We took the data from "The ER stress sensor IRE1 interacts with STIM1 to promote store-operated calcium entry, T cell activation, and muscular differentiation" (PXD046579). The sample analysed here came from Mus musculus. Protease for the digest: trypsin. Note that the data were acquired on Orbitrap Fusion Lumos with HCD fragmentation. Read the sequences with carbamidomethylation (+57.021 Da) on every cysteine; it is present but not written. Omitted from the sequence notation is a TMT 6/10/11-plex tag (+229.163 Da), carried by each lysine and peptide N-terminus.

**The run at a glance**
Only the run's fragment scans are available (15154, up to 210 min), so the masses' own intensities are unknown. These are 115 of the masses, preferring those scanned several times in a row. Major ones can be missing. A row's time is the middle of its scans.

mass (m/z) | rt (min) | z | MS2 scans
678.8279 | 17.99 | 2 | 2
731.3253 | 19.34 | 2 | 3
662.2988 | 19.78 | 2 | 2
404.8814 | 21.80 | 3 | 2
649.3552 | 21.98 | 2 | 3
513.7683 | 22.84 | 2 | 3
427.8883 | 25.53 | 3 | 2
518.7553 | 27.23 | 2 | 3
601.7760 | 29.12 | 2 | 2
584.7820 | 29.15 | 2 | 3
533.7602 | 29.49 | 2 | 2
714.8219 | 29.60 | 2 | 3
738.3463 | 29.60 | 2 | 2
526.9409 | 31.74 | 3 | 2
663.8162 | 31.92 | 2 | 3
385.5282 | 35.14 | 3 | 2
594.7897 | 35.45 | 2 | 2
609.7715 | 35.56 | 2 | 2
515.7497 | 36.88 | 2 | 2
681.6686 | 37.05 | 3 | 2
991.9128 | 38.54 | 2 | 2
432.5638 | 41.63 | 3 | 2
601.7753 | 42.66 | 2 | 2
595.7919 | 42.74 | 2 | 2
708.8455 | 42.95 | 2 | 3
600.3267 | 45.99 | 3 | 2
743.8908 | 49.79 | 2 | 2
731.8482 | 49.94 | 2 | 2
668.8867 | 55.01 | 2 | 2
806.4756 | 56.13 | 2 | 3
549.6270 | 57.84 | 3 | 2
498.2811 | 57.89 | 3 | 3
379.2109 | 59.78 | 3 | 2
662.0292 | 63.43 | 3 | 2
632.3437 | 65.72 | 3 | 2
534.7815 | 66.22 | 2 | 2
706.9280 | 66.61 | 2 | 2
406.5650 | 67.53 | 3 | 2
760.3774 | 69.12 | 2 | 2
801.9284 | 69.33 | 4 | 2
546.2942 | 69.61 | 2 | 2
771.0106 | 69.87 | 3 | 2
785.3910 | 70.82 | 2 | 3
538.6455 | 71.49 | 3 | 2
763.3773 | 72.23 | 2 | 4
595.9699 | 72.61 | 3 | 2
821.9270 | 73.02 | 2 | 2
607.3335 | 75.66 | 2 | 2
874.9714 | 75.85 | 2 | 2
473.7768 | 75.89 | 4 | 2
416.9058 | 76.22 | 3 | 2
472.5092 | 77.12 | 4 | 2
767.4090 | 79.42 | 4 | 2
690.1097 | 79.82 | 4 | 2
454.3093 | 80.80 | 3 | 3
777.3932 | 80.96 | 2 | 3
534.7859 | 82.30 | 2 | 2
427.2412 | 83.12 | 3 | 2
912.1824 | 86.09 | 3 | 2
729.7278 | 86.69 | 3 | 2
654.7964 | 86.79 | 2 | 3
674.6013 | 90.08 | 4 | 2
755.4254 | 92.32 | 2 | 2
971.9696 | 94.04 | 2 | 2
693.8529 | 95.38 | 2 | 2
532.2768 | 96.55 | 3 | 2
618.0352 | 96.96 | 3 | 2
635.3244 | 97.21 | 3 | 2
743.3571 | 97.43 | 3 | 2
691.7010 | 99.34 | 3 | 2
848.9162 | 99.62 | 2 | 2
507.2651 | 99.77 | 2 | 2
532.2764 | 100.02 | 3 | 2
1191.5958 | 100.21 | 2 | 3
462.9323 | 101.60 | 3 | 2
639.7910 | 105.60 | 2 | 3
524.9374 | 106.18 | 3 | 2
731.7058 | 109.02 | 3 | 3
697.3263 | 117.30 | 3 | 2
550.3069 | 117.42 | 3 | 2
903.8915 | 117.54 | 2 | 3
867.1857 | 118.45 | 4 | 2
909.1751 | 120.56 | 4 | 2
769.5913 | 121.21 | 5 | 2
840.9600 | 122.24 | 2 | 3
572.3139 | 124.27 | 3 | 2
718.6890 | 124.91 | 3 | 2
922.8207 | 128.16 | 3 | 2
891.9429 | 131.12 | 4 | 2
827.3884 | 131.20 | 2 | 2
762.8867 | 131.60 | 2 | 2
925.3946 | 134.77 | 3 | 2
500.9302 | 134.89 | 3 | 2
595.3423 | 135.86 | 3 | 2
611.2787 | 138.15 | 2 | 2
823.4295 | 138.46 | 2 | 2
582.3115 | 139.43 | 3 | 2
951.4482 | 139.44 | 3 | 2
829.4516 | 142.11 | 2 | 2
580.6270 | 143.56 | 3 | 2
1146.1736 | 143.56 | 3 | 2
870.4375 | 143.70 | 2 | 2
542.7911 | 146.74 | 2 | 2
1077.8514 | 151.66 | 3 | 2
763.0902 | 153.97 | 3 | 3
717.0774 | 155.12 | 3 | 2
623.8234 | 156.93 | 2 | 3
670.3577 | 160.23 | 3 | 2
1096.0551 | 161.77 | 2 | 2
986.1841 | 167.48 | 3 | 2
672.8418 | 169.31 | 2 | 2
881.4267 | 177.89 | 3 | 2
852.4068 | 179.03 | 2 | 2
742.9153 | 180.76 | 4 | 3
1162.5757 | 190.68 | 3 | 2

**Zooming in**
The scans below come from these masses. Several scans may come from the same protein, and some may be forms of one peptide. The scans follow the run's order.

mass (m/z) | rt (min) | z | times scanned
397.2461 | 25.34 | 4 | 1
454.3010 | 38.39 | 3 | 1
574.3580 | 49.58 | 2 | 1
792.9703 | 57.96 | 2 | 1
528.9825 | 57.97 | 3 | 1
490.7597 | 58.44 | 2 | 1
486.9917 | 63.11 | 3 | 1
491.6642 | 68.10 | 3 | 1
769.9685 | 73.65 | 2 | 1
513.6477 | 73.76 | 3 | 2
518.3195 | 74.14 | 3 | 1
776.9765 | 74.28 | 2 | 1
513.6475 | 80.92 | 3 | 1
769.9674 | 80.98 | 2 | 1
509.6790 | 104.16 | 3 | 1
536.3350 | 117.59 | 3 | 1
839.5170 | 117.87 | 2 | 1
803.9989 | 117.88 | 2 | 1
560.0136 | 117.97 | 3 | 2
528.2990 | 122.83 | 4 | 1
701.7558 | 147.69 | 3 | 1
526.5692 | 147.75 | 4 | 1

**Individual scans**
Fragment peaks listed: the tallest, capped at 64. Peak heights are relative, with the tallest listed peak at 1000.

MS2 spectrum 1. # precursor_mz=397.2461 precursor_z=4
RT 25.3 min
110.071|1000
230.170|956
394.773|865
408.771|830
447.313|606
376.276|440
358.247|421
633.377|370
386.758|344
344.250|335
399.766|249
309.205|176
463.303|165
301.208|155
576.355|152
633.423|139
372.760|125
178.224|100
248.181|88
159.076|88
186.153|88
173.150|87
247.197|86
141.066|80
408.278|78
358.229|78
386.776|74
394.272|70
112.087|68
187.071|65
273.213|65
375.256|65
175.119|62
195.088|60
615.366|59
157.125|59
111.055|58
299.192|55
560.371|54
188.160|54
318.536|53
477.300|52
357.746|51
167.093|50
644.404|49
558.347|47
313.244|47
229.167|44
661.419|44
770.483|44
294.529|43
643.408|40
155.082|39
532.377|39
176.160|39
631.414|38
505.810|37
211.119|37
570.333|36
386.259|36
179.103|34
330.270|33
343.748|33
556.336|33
What each peak is: 376.28 y1; 447.31 y2; 576.36 y3; 633.38 y4; 301.21 b1; 358.23 b2; 358.25 b3^2; 408.77 b4^2; 477.30 b5^2; 318.54 b5^3; 505.81 b6^2; 570.33 b7^2; 558.35 y3-18; 615.37 y4-18; 399.77 b4-18^2; 273.21 a1; 159.08 GE-28 internal; 167.09 HG-28 internal; 187.07 GE internal; 195.09 HG internal; 110.07 immonium H; 230.17 tag ion
Matches:
#1 AGKTHGEAK (confidence 0.99)

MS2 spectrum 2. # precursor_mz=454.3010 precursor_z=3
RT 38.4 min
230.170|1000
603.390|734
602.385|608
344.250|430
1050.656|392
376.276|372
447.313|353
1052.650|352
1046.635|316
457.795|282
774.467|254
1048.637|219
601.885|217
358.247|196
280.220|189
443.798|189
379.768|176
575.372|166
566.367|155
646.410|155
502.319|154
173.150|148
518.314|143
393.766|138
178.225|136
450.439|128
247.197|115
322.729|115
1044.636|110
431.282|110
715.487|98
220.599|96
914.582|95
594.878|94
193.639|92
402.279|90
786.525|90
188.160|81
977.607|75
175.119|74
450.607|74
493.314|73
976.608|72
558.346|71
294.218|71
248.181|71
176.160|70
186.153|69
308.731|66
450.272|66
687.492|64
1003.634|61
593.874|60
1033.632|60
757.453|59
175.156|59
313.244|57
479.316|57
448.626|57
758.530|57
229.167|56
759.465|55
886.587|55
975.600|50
What each peak is: 376.28 y1; 447.31 y2; 575.37 y3; 646.41 y4; 774.47 y6; 294.22 b1^2; 322.73 b2^2; 715.49 b3; 358.25 b3^2; 786.53 b4; 393.77 b4^2; 914.58 b5; 457.80 b5^2; 493.31 b6^2; 558.35 y3-17; 687.49 a3; 758.53 a4; 886.59 a5; 448.63 parent-17^3; 230.17 tag ion
Matches:
#1 KGAAQAK (confidence 0.99)

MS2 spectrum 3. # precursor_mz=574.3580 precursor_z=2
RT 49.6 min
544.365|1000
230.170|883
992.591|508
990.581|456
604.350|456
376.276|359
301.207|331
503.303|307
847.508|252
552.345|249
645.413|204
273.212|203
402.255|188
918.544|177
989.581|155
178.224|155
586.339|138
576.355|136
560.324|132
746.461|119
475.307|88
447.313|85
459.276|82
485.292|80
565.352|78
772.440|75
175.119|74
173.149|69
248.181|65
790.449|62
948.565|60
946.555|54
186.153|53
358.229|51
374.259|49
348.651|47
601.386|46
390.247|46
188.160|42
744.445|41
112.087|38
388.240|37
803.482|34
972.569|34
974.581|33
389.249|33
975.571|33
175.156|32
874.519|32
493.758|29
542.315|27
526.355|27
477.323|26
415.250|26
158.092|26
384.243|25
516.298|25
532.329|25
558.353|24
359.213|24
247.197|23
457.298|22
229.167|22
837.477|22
What each peak is: 376.28 y1; 447.31 y2; 544.37 y3; 645.41 y4; 746.46 y5; 847.51 y6; 301.21 b1; 402.26 b2; 503.30 b3; 604.35 b4; 772.44 b6; 526.36 y3-18; 415.25 y6-18^2; 384.24 b2-18; 485.29 b3-18; 586.34 b4-18; 273.21 a1; 374.26 a2; 475.31 a3; 576.36 a4; 744.45 a6; 565.35 parent-18^2; 230.17 tag ion
Matches:
#1 ATTTPAK (confidence 0.99)

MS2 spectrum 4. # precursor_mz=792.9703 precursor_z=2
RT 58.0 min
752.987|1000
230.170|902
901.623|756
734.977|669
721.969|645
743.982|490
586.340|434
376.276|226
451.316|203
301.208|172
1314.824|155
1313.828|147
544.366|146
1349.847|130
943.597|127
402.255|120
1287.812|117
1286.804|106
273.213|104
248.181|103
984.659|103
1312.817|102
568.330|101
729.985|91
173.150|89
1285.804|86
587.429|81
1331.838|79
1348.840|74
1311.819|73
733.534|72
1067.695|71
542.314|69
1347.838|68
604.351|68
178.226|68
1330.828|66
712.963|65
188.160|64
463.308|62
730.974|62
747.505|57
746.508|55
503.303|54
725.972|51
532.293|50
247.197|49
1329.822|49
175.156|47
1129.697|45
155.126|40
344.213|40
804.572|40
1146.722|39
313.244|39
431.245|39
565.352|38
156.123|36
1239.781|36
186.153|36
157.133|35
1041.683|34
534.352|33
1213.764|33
Compared with scan 3, this peptide measures about 437.22 Da heavier. Shared peaks include scan 3's b1, b2, b3 and y1.
What each peak is: 376.28 y1; 733.53 y2; 804.57 y3; 901.62 y4; 451.32 y4^2; 301.21 b1; 402.26 b2; 503.30 b3; 984.66 y5-98; 586.34 b4-98; 273.21 a1; 743.98 parent-98^2; 230.17 tag ion
Matches:
#1 ATTT[Phospho]PAKK (confidence 0.99)

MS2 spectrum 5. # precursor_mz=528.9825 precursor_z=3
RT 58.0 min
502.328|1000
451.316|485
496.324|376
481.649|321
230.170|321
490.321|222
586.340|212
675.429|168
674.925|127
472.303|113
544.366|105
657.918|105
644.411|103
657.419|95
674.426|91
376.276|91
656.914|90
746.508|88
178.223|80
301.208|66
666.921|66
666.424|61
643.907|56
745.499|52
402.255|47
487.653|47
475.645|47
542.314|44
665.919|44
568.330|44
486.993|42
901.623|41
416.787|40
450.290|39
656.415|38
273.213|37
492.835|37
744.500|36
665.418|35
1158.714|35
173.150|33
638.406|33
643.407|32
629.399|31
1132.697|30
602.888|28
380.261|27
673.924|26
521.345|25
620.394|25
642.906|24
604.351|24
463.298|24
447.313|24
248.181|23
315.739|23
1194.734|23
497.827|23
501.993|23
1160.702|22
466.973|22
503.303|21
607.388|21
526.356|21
The same neutral mass as scan 4, in a different charge state and at about the same time. Recurring here: that scan's b1, b2, b3, y1, y4 and y4^2.
What each peak is: 376.28 y1; 901.62 y4; 451.32 y4^2; 301.21 b1; 402.26 b2; 503.30 b3; 492.84 y5-98^2; 586.34 b4-98; 273.21 a1; 496.32 parent-98^3; 526.36 PAK internal; 230.17 tag ion
Matches:
#1 ATTT[Phospho]PAKK (confidence 0.98)

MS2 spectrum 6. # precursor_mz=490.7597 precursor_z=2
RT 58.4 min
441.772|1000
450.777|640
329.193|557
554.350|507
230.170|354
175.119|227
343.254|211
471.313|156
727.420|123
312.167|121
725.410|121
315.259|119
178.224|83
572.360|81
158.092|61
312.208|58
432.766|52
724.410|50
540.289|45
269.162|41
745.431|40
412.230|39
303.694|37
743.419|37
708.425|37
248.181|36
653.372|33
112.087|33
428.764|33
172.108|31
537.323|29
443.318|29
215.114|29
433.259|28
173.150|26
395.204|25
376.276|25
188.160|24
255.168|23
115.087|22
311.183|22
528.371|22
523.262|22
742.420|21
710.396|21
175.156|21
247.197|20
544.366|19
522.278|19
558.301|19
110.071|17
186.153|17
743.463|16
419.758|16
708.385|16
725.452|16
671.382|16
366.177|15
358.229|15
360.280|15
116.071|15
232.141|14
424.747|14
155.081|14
What each peak is: 175.12 y1; 232.14 y2; 329.19 y3; 471.31 b3; 158.09 y1-17; 215.11 y2-17; 311.18 y3-18; 312.17 y3-17; 412.23 y4-98; 554.35 b4-98; 708.43 b6-98; 443.32 a3; 441.77 parent-98^2; 155.08 PG internal; 112.09 immonium R-17; 230.17 tag ion
Matches:
#1 AAVT[Phospho]PGR (confidence 0.50)
#2 another sequence or form (confidence 0.50)

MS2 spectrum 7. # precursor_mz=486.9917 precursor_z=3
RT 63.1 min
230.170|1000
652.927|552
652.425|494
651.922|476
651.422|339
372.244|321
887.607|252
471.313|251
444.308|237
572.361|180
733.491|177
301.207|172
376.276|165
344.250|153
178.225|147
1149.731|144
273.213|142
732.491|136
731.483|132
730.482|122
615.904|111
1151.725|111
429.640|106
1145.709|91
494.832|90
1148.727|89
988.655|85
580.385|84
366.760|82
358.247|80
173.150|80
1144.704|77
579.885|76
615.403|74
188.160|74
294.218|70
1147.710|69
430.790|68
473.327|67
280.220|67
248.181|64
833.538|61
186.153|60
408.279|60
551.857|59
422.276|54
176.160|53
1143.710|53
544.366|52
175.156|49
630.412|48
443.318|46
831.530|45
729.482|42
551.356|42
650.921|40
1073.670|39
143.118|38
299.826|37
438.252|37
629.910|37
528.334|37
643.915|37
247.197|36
What each peak is: 376.28 y1; 887.61 y4; 444.31 y4^2; 988.66 y5; 494.83 y5^2; 544.37 y6^2; 579.89 y7^2; 301.21 b1; 372.24 b2; 471.31 b3; 572.36 b4; 273.21 a1; 344.25 a2; 443.32 a3; 230.17 tag ion; 580.39 y7^2 isotope
Matches:
#1 AAVTPGKK (confidence 0.99)

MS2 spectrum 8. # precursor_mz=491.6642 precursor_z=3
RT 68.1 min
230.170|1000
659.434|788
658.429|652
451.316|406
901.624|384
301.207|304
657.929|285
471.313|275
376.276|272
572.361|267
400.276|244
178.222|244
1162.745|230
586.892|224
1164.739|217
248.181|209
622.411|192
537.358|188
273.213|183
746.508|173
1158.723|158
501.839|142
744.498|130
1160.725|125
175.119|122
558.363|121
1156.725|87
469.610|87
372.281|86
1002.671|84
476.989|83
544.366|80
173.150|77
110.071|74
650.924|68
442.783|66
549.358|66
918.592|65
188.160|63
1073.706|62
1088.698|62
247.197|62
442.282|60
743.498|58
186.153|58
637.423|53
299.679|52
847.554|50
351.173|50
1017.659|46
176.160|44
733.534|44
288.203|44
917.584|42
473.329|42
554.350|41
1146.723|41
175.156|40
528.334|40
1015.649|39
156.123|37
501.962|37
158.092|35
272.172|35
What each peak is: 376.28 y1; 733.53 y2; 901.62 y4; 451.32 y4^2; 1002.67 y5; 501.84 y5^2; 1073.71 y6; 537.36 y6^2; 586.89 y7^2; 301.21 b1; 400.28 b2; 471.31 b3; 572.36 b4; 549.36 b7^2; 554.35 b4-18; 273.21 a1; 372.28 a2; 544.37 a4; 230.17 tag ion
Matches:
#1 AVATPAKK (confidence 0.99)

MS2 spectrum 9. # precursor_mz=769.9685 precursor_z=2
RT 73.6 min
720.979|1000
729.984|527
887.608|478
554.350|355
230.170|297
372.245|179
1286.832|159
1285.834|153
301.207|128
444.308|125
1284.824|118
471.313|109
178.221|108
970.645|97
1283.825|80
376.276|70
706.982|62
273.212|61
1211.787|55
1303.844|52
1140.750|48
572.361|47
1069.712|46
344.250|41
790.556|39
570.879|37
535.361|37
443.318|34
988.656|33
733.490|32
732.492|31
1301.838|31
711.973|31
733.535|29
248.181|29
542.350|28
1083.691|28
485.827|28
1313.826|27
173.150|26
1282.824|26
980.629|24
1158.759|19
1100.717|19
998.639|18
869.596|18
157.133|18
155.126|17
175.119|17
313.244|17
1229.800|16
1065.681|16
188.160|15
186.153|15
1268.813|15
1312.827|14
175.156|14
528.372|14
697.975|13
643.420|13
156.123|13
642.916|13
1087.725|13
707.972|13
Relative to scan 7, the neutral mass is about 79.97 Da heavier. The peaks in common include scan 7's b1, b2, b3, y1, y4 and y4^2.
What each peak is: 376.28 y1; 733.54 y2; 790.56 y3; 887.61 y4; 444.31 y4^2; 301.21 b1; 372.25 b2; 471.31 b3; 869.60 y4-18; 970.65 y5-98; 485.83 y5-98^2; 1069.71 y6-98; 535.36 y6-98^2; 1140.75 y7-98; 570.88 y7-98^2; 554.35 b4-98; 1065.68 b7-98; 273.21 a1; 344.25 a2; 443.32 a3; 720.98 parent-98^2; 230.17 tag ion
Matches:
#1 AAVT[Phospho]PGKK (confidence 0.99)

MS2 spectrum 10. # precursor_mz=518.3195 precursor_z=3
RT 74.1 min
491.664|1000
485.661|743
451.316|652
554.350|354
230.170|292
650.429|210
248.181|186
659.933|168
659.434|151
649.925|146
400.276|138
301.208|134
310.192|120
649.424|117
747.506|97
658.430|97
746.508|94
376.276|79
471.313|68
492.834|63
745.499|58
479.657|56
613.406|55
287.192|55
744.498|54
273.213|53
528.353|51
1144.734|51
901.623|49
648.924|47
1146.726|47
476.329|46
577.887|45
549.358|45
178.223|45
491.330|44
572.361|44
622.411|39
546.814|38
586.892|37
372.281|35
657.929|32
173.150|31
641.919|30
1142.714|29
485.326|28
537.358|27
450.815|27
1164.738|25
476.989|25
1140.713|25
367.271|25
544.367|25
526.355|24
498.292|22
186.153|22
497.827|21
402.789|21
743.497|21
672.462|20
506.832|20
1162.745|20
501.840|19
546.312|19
Against scan 8, this peptide measures about 79.97 Da heavier. Shared peaks include that scan's b1, b2, b3, y1, y4 and y4^2.
What each peak is: 376.28 y1; 367.27 y2^2; 402.79 y3^2; 901.62 y4; 451.32 y4^2; 301.21 b1; 400.28 b2; 471.31 b3; 492.83 y5-98^2; 528.35 y6-98^2; 577.89 y7-98^2; 554.35 b4-98; 273.21 a1; 372.28 a2; 485.66 parent-98^3; 526.36 PAK internal; 230.17 tag ion
Matches:
#1 AVAT[Phospho]PAKK (confidence 0.99)

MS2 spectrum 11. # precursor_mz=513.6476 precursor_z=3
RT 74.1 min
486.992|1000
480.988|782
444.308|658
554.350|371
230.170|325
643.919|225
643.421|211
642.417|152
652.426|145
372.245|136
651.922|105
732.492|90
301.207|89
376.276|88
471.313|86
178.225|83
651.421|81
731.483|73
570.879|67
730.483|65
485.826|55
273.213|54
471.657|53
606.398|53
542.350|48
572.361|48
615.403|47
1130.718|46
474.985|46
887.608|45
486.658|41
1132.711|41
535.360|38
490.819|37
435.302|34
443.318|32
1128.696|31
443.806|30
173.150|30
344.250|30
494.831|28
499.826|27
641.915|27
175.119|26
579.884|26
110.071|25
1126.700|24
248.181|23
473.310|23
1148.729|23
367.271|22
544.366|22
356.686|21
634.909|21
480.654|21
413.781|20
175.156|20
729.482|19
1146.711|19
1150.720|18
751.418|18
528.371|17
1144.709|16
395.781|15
The same neutral mass as scan 9, in a different charge state. Recurring here: scan 9's b1, b2, b3, y1, y4 and y4^2.
What each peak is: 376.28 y1; 367.27 y2^2; 395.78 y3^2; 887.61 y4; 444.31 y4^2; 301.21 b1; 372.25 b2; 471.31 b3; 485.83 y5-98^2; 535.36 y6-98^2; 570.88 y7-98^2; 554.35 b4-98; 273.21 a1; 344.25 a2; 443.32 a3; 480.99 parent-98^3; 230.17 tag ion
Matches:
#1 AAVT[Phospho]PGKK (confidence 0.99)

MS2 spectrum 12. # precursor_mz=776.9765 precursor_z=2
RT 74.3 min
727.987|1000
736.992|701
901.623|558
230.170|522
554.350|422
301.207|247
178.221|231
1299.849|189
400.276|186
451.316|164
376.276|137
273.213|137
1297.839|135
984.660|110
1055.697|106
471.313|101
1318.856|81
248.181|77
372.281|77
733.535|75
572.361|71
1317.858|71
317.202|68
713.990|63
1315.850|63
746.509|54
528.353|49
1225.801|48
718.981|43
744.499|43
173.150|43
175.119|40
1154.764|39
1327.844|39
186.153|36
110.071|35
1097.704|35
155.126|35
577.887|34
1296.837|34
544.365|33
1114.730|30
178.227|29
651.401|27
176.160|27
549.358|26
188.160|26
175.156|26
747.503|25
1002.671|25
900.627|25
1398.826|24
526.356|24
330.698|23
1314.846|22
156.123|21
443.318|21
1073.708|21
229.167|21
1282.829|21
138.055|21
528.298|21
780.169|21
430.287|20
Same neutral mass as scan 10, at another charge and at about the same time. Shared peaks include that scan's b1, b2, b3, y1, y4 and y4^2.
What each peak is: 376.28 y1; 733.54 y2; 901.62 y4; 451.32 y4^2; 301.21 b1; 400.28 b2; 471.31 b3; 984.66 y5-98; 1055.70 y6-98; 528.35 y6-98^2; 1154.76 y7-98; 577.89 y7-98^2; 554.35 b4-98; 651.40 b5-98; 273.21 a1; 372.28 a2; 443.32 a3; 727.99 parent-98^2; 526.36 PAK internal; 230.17 tag ion
Matches:
#1 AVAT[Phospho]PAKK (confidence 0.99)

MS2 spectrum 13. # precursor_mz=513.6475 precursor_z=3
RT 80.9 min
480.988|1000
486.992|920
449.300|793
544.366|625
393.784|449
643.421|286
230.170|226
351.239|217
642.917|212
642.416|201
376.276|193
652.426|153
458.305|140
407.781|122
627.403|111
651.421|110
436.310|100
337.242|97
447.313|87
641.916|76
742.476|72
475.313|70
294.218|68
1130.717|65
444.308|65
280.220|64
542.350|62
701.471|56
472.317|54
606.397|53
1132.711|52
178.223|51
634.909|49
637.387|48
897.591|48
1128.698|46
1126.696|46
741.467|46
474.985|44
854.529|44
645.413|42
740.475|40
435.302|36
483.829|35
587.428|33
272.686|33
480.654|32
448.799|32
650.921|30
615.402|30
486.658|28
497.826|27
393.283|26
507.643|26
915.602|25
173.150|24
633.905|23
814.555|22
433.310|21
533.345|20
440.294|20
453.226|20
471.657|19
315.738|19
What each peak is: 376.28 y1; 447.31 y2; 544.37 y3; 272.69 y3^2; 587.43 b1; 294.22 b1^2; 701.47 b2; 351.24 b2^2; 814.56 b3; 407.78 b3^2; 627.40 y4-98; 854.53 y6-98; 897.59 b4-98; 449.30 b4-98^2; 497.83 b5-98^2; 533.35 b6-98^2; 480.99 parent-98^3; 507.64 parent-18^3; 230.17 tag ion
Matches:
#1 KNIT[Phospho]PAK (confidence 0.99)

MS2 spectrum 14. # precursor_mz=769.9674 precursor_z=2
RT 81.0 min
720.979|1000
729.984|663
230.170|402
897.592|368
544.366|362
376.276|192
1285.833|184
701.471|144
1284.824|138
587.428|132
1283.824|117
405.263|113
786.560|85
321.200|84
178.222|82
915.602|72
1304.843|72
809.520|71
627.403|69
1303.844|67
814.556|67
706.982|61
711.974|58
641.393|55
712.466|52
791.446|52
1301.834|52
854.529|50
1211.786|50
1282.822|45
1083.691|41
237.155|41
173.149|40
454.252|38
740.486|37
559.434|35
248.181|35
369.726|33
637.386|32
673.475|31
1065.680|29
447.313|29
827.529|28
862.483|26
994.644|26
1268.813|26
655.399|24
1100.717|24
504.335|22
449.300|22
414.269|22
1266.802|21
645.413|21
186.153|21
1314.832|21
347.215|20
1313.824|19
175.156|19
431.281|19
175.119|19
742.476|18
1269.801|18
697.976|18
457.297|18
The same neutral mass as scan 13, at another charge and at about the same time. Shared peaks include scan 13's b1, b2, b3, y1, y2 and y3.
What each peak is: 376.28 y1; 447.31 y2; 544.37 y3; 587.43 b1; 701.47 b2; 814.56 b3; 627.40 y4-98; 740.49 y5-98; 854.53 y6-98; 897.59 b4-98; 449.30 b4-98^2; 994.64 b5-98; 1065.68 b6-98; 559.43 a1; 673.48 a2; 786.56 a3; 720.98 parent-98^2; 230.17 tag ion
Matches:
#1 KNIT[Phospho]PAK (confidence 0.99)

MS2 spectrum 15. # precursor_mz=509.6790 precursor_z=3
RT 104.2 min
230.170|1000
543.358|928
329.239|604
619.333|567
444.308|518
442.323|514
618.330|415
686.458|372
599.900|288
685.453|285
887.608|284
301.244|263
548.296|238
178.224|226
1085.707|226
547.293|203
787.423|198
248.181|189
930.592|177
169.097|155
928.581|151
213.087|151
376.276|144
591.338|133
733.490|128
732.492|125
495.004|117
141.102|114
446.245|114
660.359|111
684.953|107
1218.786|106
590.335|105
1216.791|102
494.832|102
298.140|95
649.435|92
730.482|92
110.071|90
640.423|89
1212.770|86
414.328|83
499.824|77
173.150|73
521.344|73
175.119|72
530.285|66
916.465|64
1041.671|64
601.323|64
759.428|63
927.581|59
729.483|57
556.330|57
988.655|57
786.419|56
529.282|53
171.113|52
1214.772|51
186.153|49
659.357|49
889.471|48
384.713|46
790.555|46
What each peak is: 376.28 y1; 790.56 y3; 887.61 y4; 444.31 y4^2; 988.66 y5; 494.83 y5^2; 1085.71 y6; 543.36 y6^2; 599.90 y7^2; 329.24 b1; 442.32 b2; 640.42 b4; 301.24 a1; 414.33 a2; 230.17 tag ion
Matches:
#1 VIPTPGKK (confidence 0.90)

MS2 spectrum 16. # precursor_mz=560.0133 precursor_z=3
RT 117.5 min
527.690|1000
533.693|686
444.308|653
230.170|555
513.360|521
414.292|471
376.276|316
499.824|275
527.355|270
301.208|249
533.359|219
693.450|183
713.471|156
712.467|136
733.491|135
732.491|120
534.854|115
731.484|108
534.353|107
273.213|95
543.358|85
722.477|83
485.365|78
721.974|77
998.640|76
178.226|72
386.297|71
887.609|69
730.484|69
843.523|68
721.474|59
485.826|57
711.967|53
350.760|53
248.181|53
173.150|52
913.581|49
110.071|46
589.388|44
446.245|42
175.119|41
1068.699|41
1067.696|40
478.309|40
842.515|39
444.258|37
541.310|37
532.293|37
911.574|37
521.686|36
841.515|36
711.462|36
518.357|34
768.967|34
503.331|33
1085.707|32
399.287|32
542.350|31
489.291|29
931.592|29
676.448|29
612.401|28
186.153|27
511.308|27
What each peak is: 376.28 y1; 887.61 y4; 444.31 y4^2; 301.21 b1; 414.29 b2; 513.36 b3; 485.83 y5-98^2; 1067.70 y6-98; 534.35 y6-98^2; 693.45 b5-98; 273.21 a1; 386.30 a2; 485.37 a3; 527.36 parent-98^3; 230.17 tag ion; 534.85 y6-98^2 isotope; 1068.70 y6-98 isotope
Matches:
#1 ALVPT[Phospho]PGKK (confidence 0.99)

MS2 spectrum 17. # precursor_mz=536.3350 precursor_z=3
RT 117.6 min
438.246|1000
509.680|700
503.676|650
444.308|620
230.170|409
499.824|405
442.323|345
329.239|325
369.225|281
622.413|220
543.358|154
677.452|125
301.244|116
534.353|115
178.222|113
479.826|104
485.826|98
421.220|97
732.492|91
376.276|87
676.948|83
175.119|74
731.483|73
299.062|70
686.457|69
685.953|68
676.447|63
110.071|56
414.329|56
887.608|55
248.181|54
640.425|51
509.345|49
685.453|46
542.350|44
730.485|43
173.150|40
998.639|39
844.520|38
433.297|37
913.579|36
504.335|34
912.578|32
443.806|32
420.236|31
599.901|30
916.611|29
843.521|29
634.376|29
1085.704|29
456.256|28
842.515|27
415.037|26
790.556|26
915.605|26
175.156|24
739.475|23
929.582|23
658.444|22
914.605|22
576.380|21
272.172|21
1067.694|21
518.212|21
Against scan 15, this peptide measures about 79.97 Da heavier. Recurring here: scan 15's b1, b2, y1, y3, y4 and y4^2.
What each peak is: 376.28 y1; 790.56 y3; 887.61 y4; 444.31 y4^2; 329.24 b1; 442.32 b2; 485.83 y5-98^2; 1067.69 y6-98; 534.35 y6-98^2; 622.41 b4-98; 301.24 a1; 414.33 a2; 503.68 parent-98^3; 230.17 tag ion
Matches:
#1 VIPT[Phospho]PGKK (confidence 0.99)

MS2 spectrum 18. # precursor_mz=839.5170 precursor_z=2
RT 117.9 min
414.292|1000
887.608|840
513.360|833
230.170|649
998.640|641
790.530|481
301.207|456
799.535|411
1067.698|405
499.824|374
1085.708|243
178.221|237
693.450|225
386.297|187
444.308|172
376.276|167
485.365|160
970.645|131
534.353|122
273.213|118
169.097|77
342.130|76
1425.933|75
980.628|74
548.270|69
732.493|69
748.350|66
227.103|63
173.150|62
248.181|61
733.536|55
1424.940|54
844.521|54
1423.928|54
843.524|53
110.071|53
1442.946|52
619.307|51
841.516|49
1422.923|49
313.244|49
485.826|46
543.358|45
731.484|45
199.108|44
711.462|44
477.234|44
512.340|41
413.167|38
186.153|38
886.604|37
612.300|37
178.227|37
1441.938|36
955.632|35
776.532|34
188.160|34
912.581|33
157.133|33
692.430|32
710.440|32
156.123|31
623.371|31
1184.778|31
Same neutral mass as scan 16, at another charge and at about the same time. Recurring here: scan 16's b1, b2, b3, y1, y4 and y4^2.
What each peak is: 376.28 y1; 733.54 y2; 887.61 y4; 444.31 y4^2; 301.21 b1; 414.29 b2; 513.36 b3; 970.65 y5-98; 485.83 y5-98^2; 1067.70 y6-98; 534.35 y6-98^2; 693.45 b5-98; 273.21 a1; 386.30 a2; 485.37 a3; 790.53 parent-98^2; 512.34 PGK internal; 230.17 tag ion
Matches:
#1 ALVPT[Phospho]PGKK (confidence 0.99)

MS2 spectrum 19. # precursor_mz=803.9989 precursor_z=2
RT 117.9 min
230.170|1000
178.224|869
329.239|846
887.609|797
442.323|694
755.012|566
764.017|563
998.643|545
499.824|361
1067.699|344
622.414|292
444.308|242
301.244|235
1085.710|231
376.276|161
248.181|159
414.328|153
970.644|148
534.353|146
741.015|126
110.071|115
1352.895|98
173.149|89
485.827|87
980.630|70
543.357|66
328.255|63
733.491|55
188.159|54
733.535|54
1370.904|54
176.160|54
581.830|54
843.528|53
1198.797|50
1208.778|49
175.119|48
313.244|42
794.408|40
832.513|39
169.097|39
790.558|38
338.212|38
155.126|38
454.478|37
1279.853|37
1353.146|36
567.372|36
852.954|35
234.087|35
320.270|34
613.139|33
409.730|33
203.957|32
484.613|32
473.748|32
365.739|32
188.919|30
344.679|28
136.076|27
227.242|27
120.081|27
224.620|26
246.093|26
Same neutral mass as scan 17, in a different charge state and at about the same time. Shared peaks include that scan's b1, b2, y1, y3, y4 and y4^2.
What each peak is: 376.28 y1; 733.54 y2; 790.56 y3; 887.61 y4; 444.31 y4^2; 329.24 b1; 442.32 b2; 970.64 y5-98; 485.83 y5-98^2; 1067.70 y6-98; 534.35 y6-98^2; 622.41 b4-98; 567.37 b7-98^2; 301.24 a1; 414.33 a2; 755.01 parent-98^2; 230.17 tag ion
Matches:
#1 VIPT[Phospho]PGKK (confidence 0.99)

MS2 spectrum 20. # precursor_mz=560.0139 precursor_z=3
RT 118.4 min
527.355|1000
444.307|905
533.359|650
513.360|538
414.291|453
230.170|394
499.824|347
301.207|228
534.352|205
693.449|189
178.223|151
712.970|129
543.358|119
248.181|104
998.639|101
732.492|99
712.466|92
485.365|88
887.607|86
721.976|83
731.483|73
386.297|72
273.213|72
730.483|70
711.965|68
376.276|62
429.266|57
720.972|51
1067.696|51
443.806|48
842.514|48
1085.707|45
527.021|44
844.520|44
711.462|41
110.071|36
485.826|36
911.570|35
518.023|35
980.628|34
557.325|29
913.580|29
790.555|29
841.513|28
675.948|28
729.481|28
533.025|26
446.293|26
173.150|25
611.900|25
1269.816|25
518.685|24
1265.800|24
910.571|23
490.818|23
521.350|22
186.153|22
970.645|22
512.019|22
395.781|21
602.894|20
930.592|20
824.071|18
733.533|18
The same neutral mass as scan 18, at another charge. Recurring here: scan 18's b1, b2, b3, y1, y2, y4 and y4^2.
What each peak is: 376.28 y1; 733.53 y2; 790.56 y3; 395.78 y3^2; 887.61 y4; 444.31 y4^2; 301.21 b1; 414.29 b2; 513.36 b3; 970.65 y5-98; 485.83 y5-98^2; 1067.70 y6-98; 534.35 y6-98^2; 693.45 b5-98; 602.89 b8-98^2; 273.21 a1; 386.30 a2; 485.37 a3; 527.36 parent-98^3; 230.17 tag ion
Matches:
#1 ALVPT[Phospho]PGKK (confidence 0.99)

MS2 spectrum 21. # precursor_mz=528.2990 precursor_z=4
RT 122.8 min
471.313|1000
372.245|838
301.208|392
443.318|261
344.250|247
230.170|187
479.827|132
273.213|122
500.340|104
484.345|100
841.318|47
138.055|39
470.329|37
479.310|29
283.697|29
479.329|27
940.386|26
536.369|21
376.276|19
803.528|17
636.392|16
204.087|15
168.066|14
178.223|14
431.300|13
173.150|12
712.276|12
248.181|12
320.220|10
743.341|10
What each peak is: 376.28 y1; 431.30 y3^2; 479.83 y4^2; 320.22 y4^3; 536.37 y5^2; 712.28 b4; 841.32 b5; 940.39 b6; 471.31 y4-17^2; 743.34 b5-98; 230.17 tag ion
Matches:
#1 S[Phospho]GEEEVVIPQKK (confidence 0.99)

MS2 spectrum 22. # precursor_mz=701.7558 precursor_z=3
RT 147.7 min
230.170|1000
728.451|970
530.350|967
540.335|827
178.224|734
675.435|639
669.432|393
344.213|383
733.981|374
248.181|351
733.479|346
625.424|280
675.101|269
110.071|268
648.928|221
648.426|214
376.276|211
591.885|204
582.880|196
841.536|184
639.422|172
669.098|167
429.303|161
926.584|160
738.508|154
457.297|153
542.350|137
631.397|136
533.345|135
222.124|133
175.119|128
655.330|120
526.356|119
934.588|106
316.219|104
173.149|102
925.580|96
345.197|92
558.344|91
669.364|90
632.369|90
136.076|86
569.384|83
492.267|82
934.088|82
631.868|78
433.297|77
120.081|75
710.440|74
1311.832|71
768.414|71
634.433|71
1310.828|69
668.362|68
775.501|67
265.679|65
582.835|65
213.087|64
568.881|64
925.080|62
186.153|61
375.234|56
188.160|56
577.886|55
What each peak is: 376.28 y1; 433.30 y2; 530.35 y3; 265.68 y3^2; 631.40 y4; 728.45 y5; 841.54 y6; 733.48 y10^2; 344.21 b1; 457.30 b2; 631.87 b7^2; 710.44 y5-18; 540.34 b3-98; 533.35 b6-98^2; 582.88 b7-98^2; 639.42 b8-98^2; 316.22 a1; 429.30 a2; 669.10 parent-98^3; 526.36 PAK internal; 625.42 PAKV internal; 738.51 PAKVI internal; 230.17 tag ion; 632.37 b7^2 isotope; 669.43 parent-98^3 isotope; 733.98 y10^2 isotope
Matches:
#1 NIT[Phospho]PAKVIPTPGK (confidence 0.99)

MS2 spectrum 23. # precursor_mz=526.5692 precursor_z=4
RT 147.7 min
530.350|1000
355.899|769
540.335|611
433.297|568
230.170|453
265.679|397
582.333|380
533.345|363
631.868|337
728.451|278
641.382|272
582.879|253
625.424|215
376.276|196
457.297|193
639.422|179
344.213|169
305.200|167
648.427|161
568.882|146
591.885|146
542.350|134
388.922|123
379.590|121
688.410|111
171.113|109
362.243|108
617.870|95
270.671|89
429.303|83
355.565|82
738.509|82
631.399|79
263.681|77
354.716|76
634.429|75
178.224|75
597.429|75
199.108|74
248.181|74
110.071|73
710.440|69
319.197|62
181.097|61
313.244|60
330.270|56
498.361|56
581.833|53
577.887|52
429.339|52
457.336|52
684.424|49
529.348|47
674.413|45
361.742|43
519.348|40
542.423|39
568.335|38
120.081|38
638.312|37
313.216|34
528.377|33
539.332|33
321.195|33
Same neutral mass as scan 22, at another charge and at about the same time. Recurring here: that scan's b2, b7^2, y1, y2, y3, y3^2, y4 and y5.
What each peak is: 376.28 y1; 433.30 y2; 530.35 y3; 265.68 y3^2; 631.40 y4; 728.45 y5; 344.21 b1; 457.30 b2; 638.31 b3; 582.33 b6^2; 631.87 b7^2; 688.41 b8^2; 710.44 y5-18; 540.34 b3-98; 533.35 b6-98^2; 582.88 b7-98^2; 639.42 b8-98^2; 429.30 a2; 171.11 PT-28 internal; 181.10 PT-18 internal; 199.11 PT internal; 429.34 KV-28 internal; 457.34 KV internal; 625.42 PAKV internal; 738.51 PAKVI internal; 230.17 tag ion
Matches:
#1 NIT[Phospho]PAKVIPTPGK (confidence 0.99)

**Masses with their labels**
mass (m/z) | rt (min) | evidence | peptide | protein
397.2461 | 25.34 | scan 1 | AGKTHGEAK | Ncl
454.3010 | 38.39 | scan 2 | KGAAQAK | Ncl
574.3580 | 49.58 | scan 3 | ATTTPAK | Ncl
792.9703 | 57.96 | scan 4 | ATTT[Phospho]PAKK | Ncl
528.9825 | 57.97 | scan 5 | ATTT[Phospho]PAKK | Ncl
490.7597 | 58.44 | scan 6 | AAVT[Phospho]PGR (only a guess) | a variant or close relative of Ncl, if the peptide is right
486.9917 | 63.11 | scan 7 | AAVTPGKK | Ncl
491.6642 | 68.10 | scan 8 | AVATPAKK | Ncl
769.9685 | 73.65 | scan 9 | AAVT[Phospho]PGKK | Ncl
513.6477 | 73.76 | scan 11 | AAVT[Phospho]PGKK | Ncl
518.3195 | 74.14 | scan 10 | AVAT[Phospho]PAKK | Ncl
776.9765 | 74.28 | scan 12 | AVAT[Phospho]PAKK | Ncl
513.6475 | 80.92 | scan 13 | KNIT[Phospho]PAK | Ncl
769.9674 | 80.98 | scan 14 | KNIT[Phospho]PAK | Ncl
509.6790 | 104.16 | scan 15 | VIPTPGKK | Ncl
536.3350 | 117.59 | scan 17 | VIPT[Phospho]PGKK | Ncl
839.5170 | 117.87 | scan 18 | ALVPT[Phospho]PGKK | Ncl
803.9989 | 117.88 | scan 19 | VIPT[Phospho]PGKK | Ncl
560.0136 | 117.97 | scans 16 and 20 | ALVPT[Phospho]PGKK | Ncl
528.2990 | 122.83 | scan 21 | S[Phospho]GEEEVVIPQKK | Ncl
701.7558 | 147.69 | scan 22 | NIT[Phospho]PAKVIPTPGK | Ncl
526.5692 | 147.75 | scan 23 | NIT[Phospho]PAKVIPTPGK | Ncl

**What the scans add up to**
- Scans 1, 2, 3, 4, 5, 7, 8, 9, 10, 11, 12, 13, 14, 15, 16, 17, 18, 19, 20, 21, 22 and 23: 11 peptides of Nucleolin (Ncl, P09405). These scans cover residues 7-15, 41-52, 56-63 and 81-125 of its 707 residues. Scan 6 may belong here too.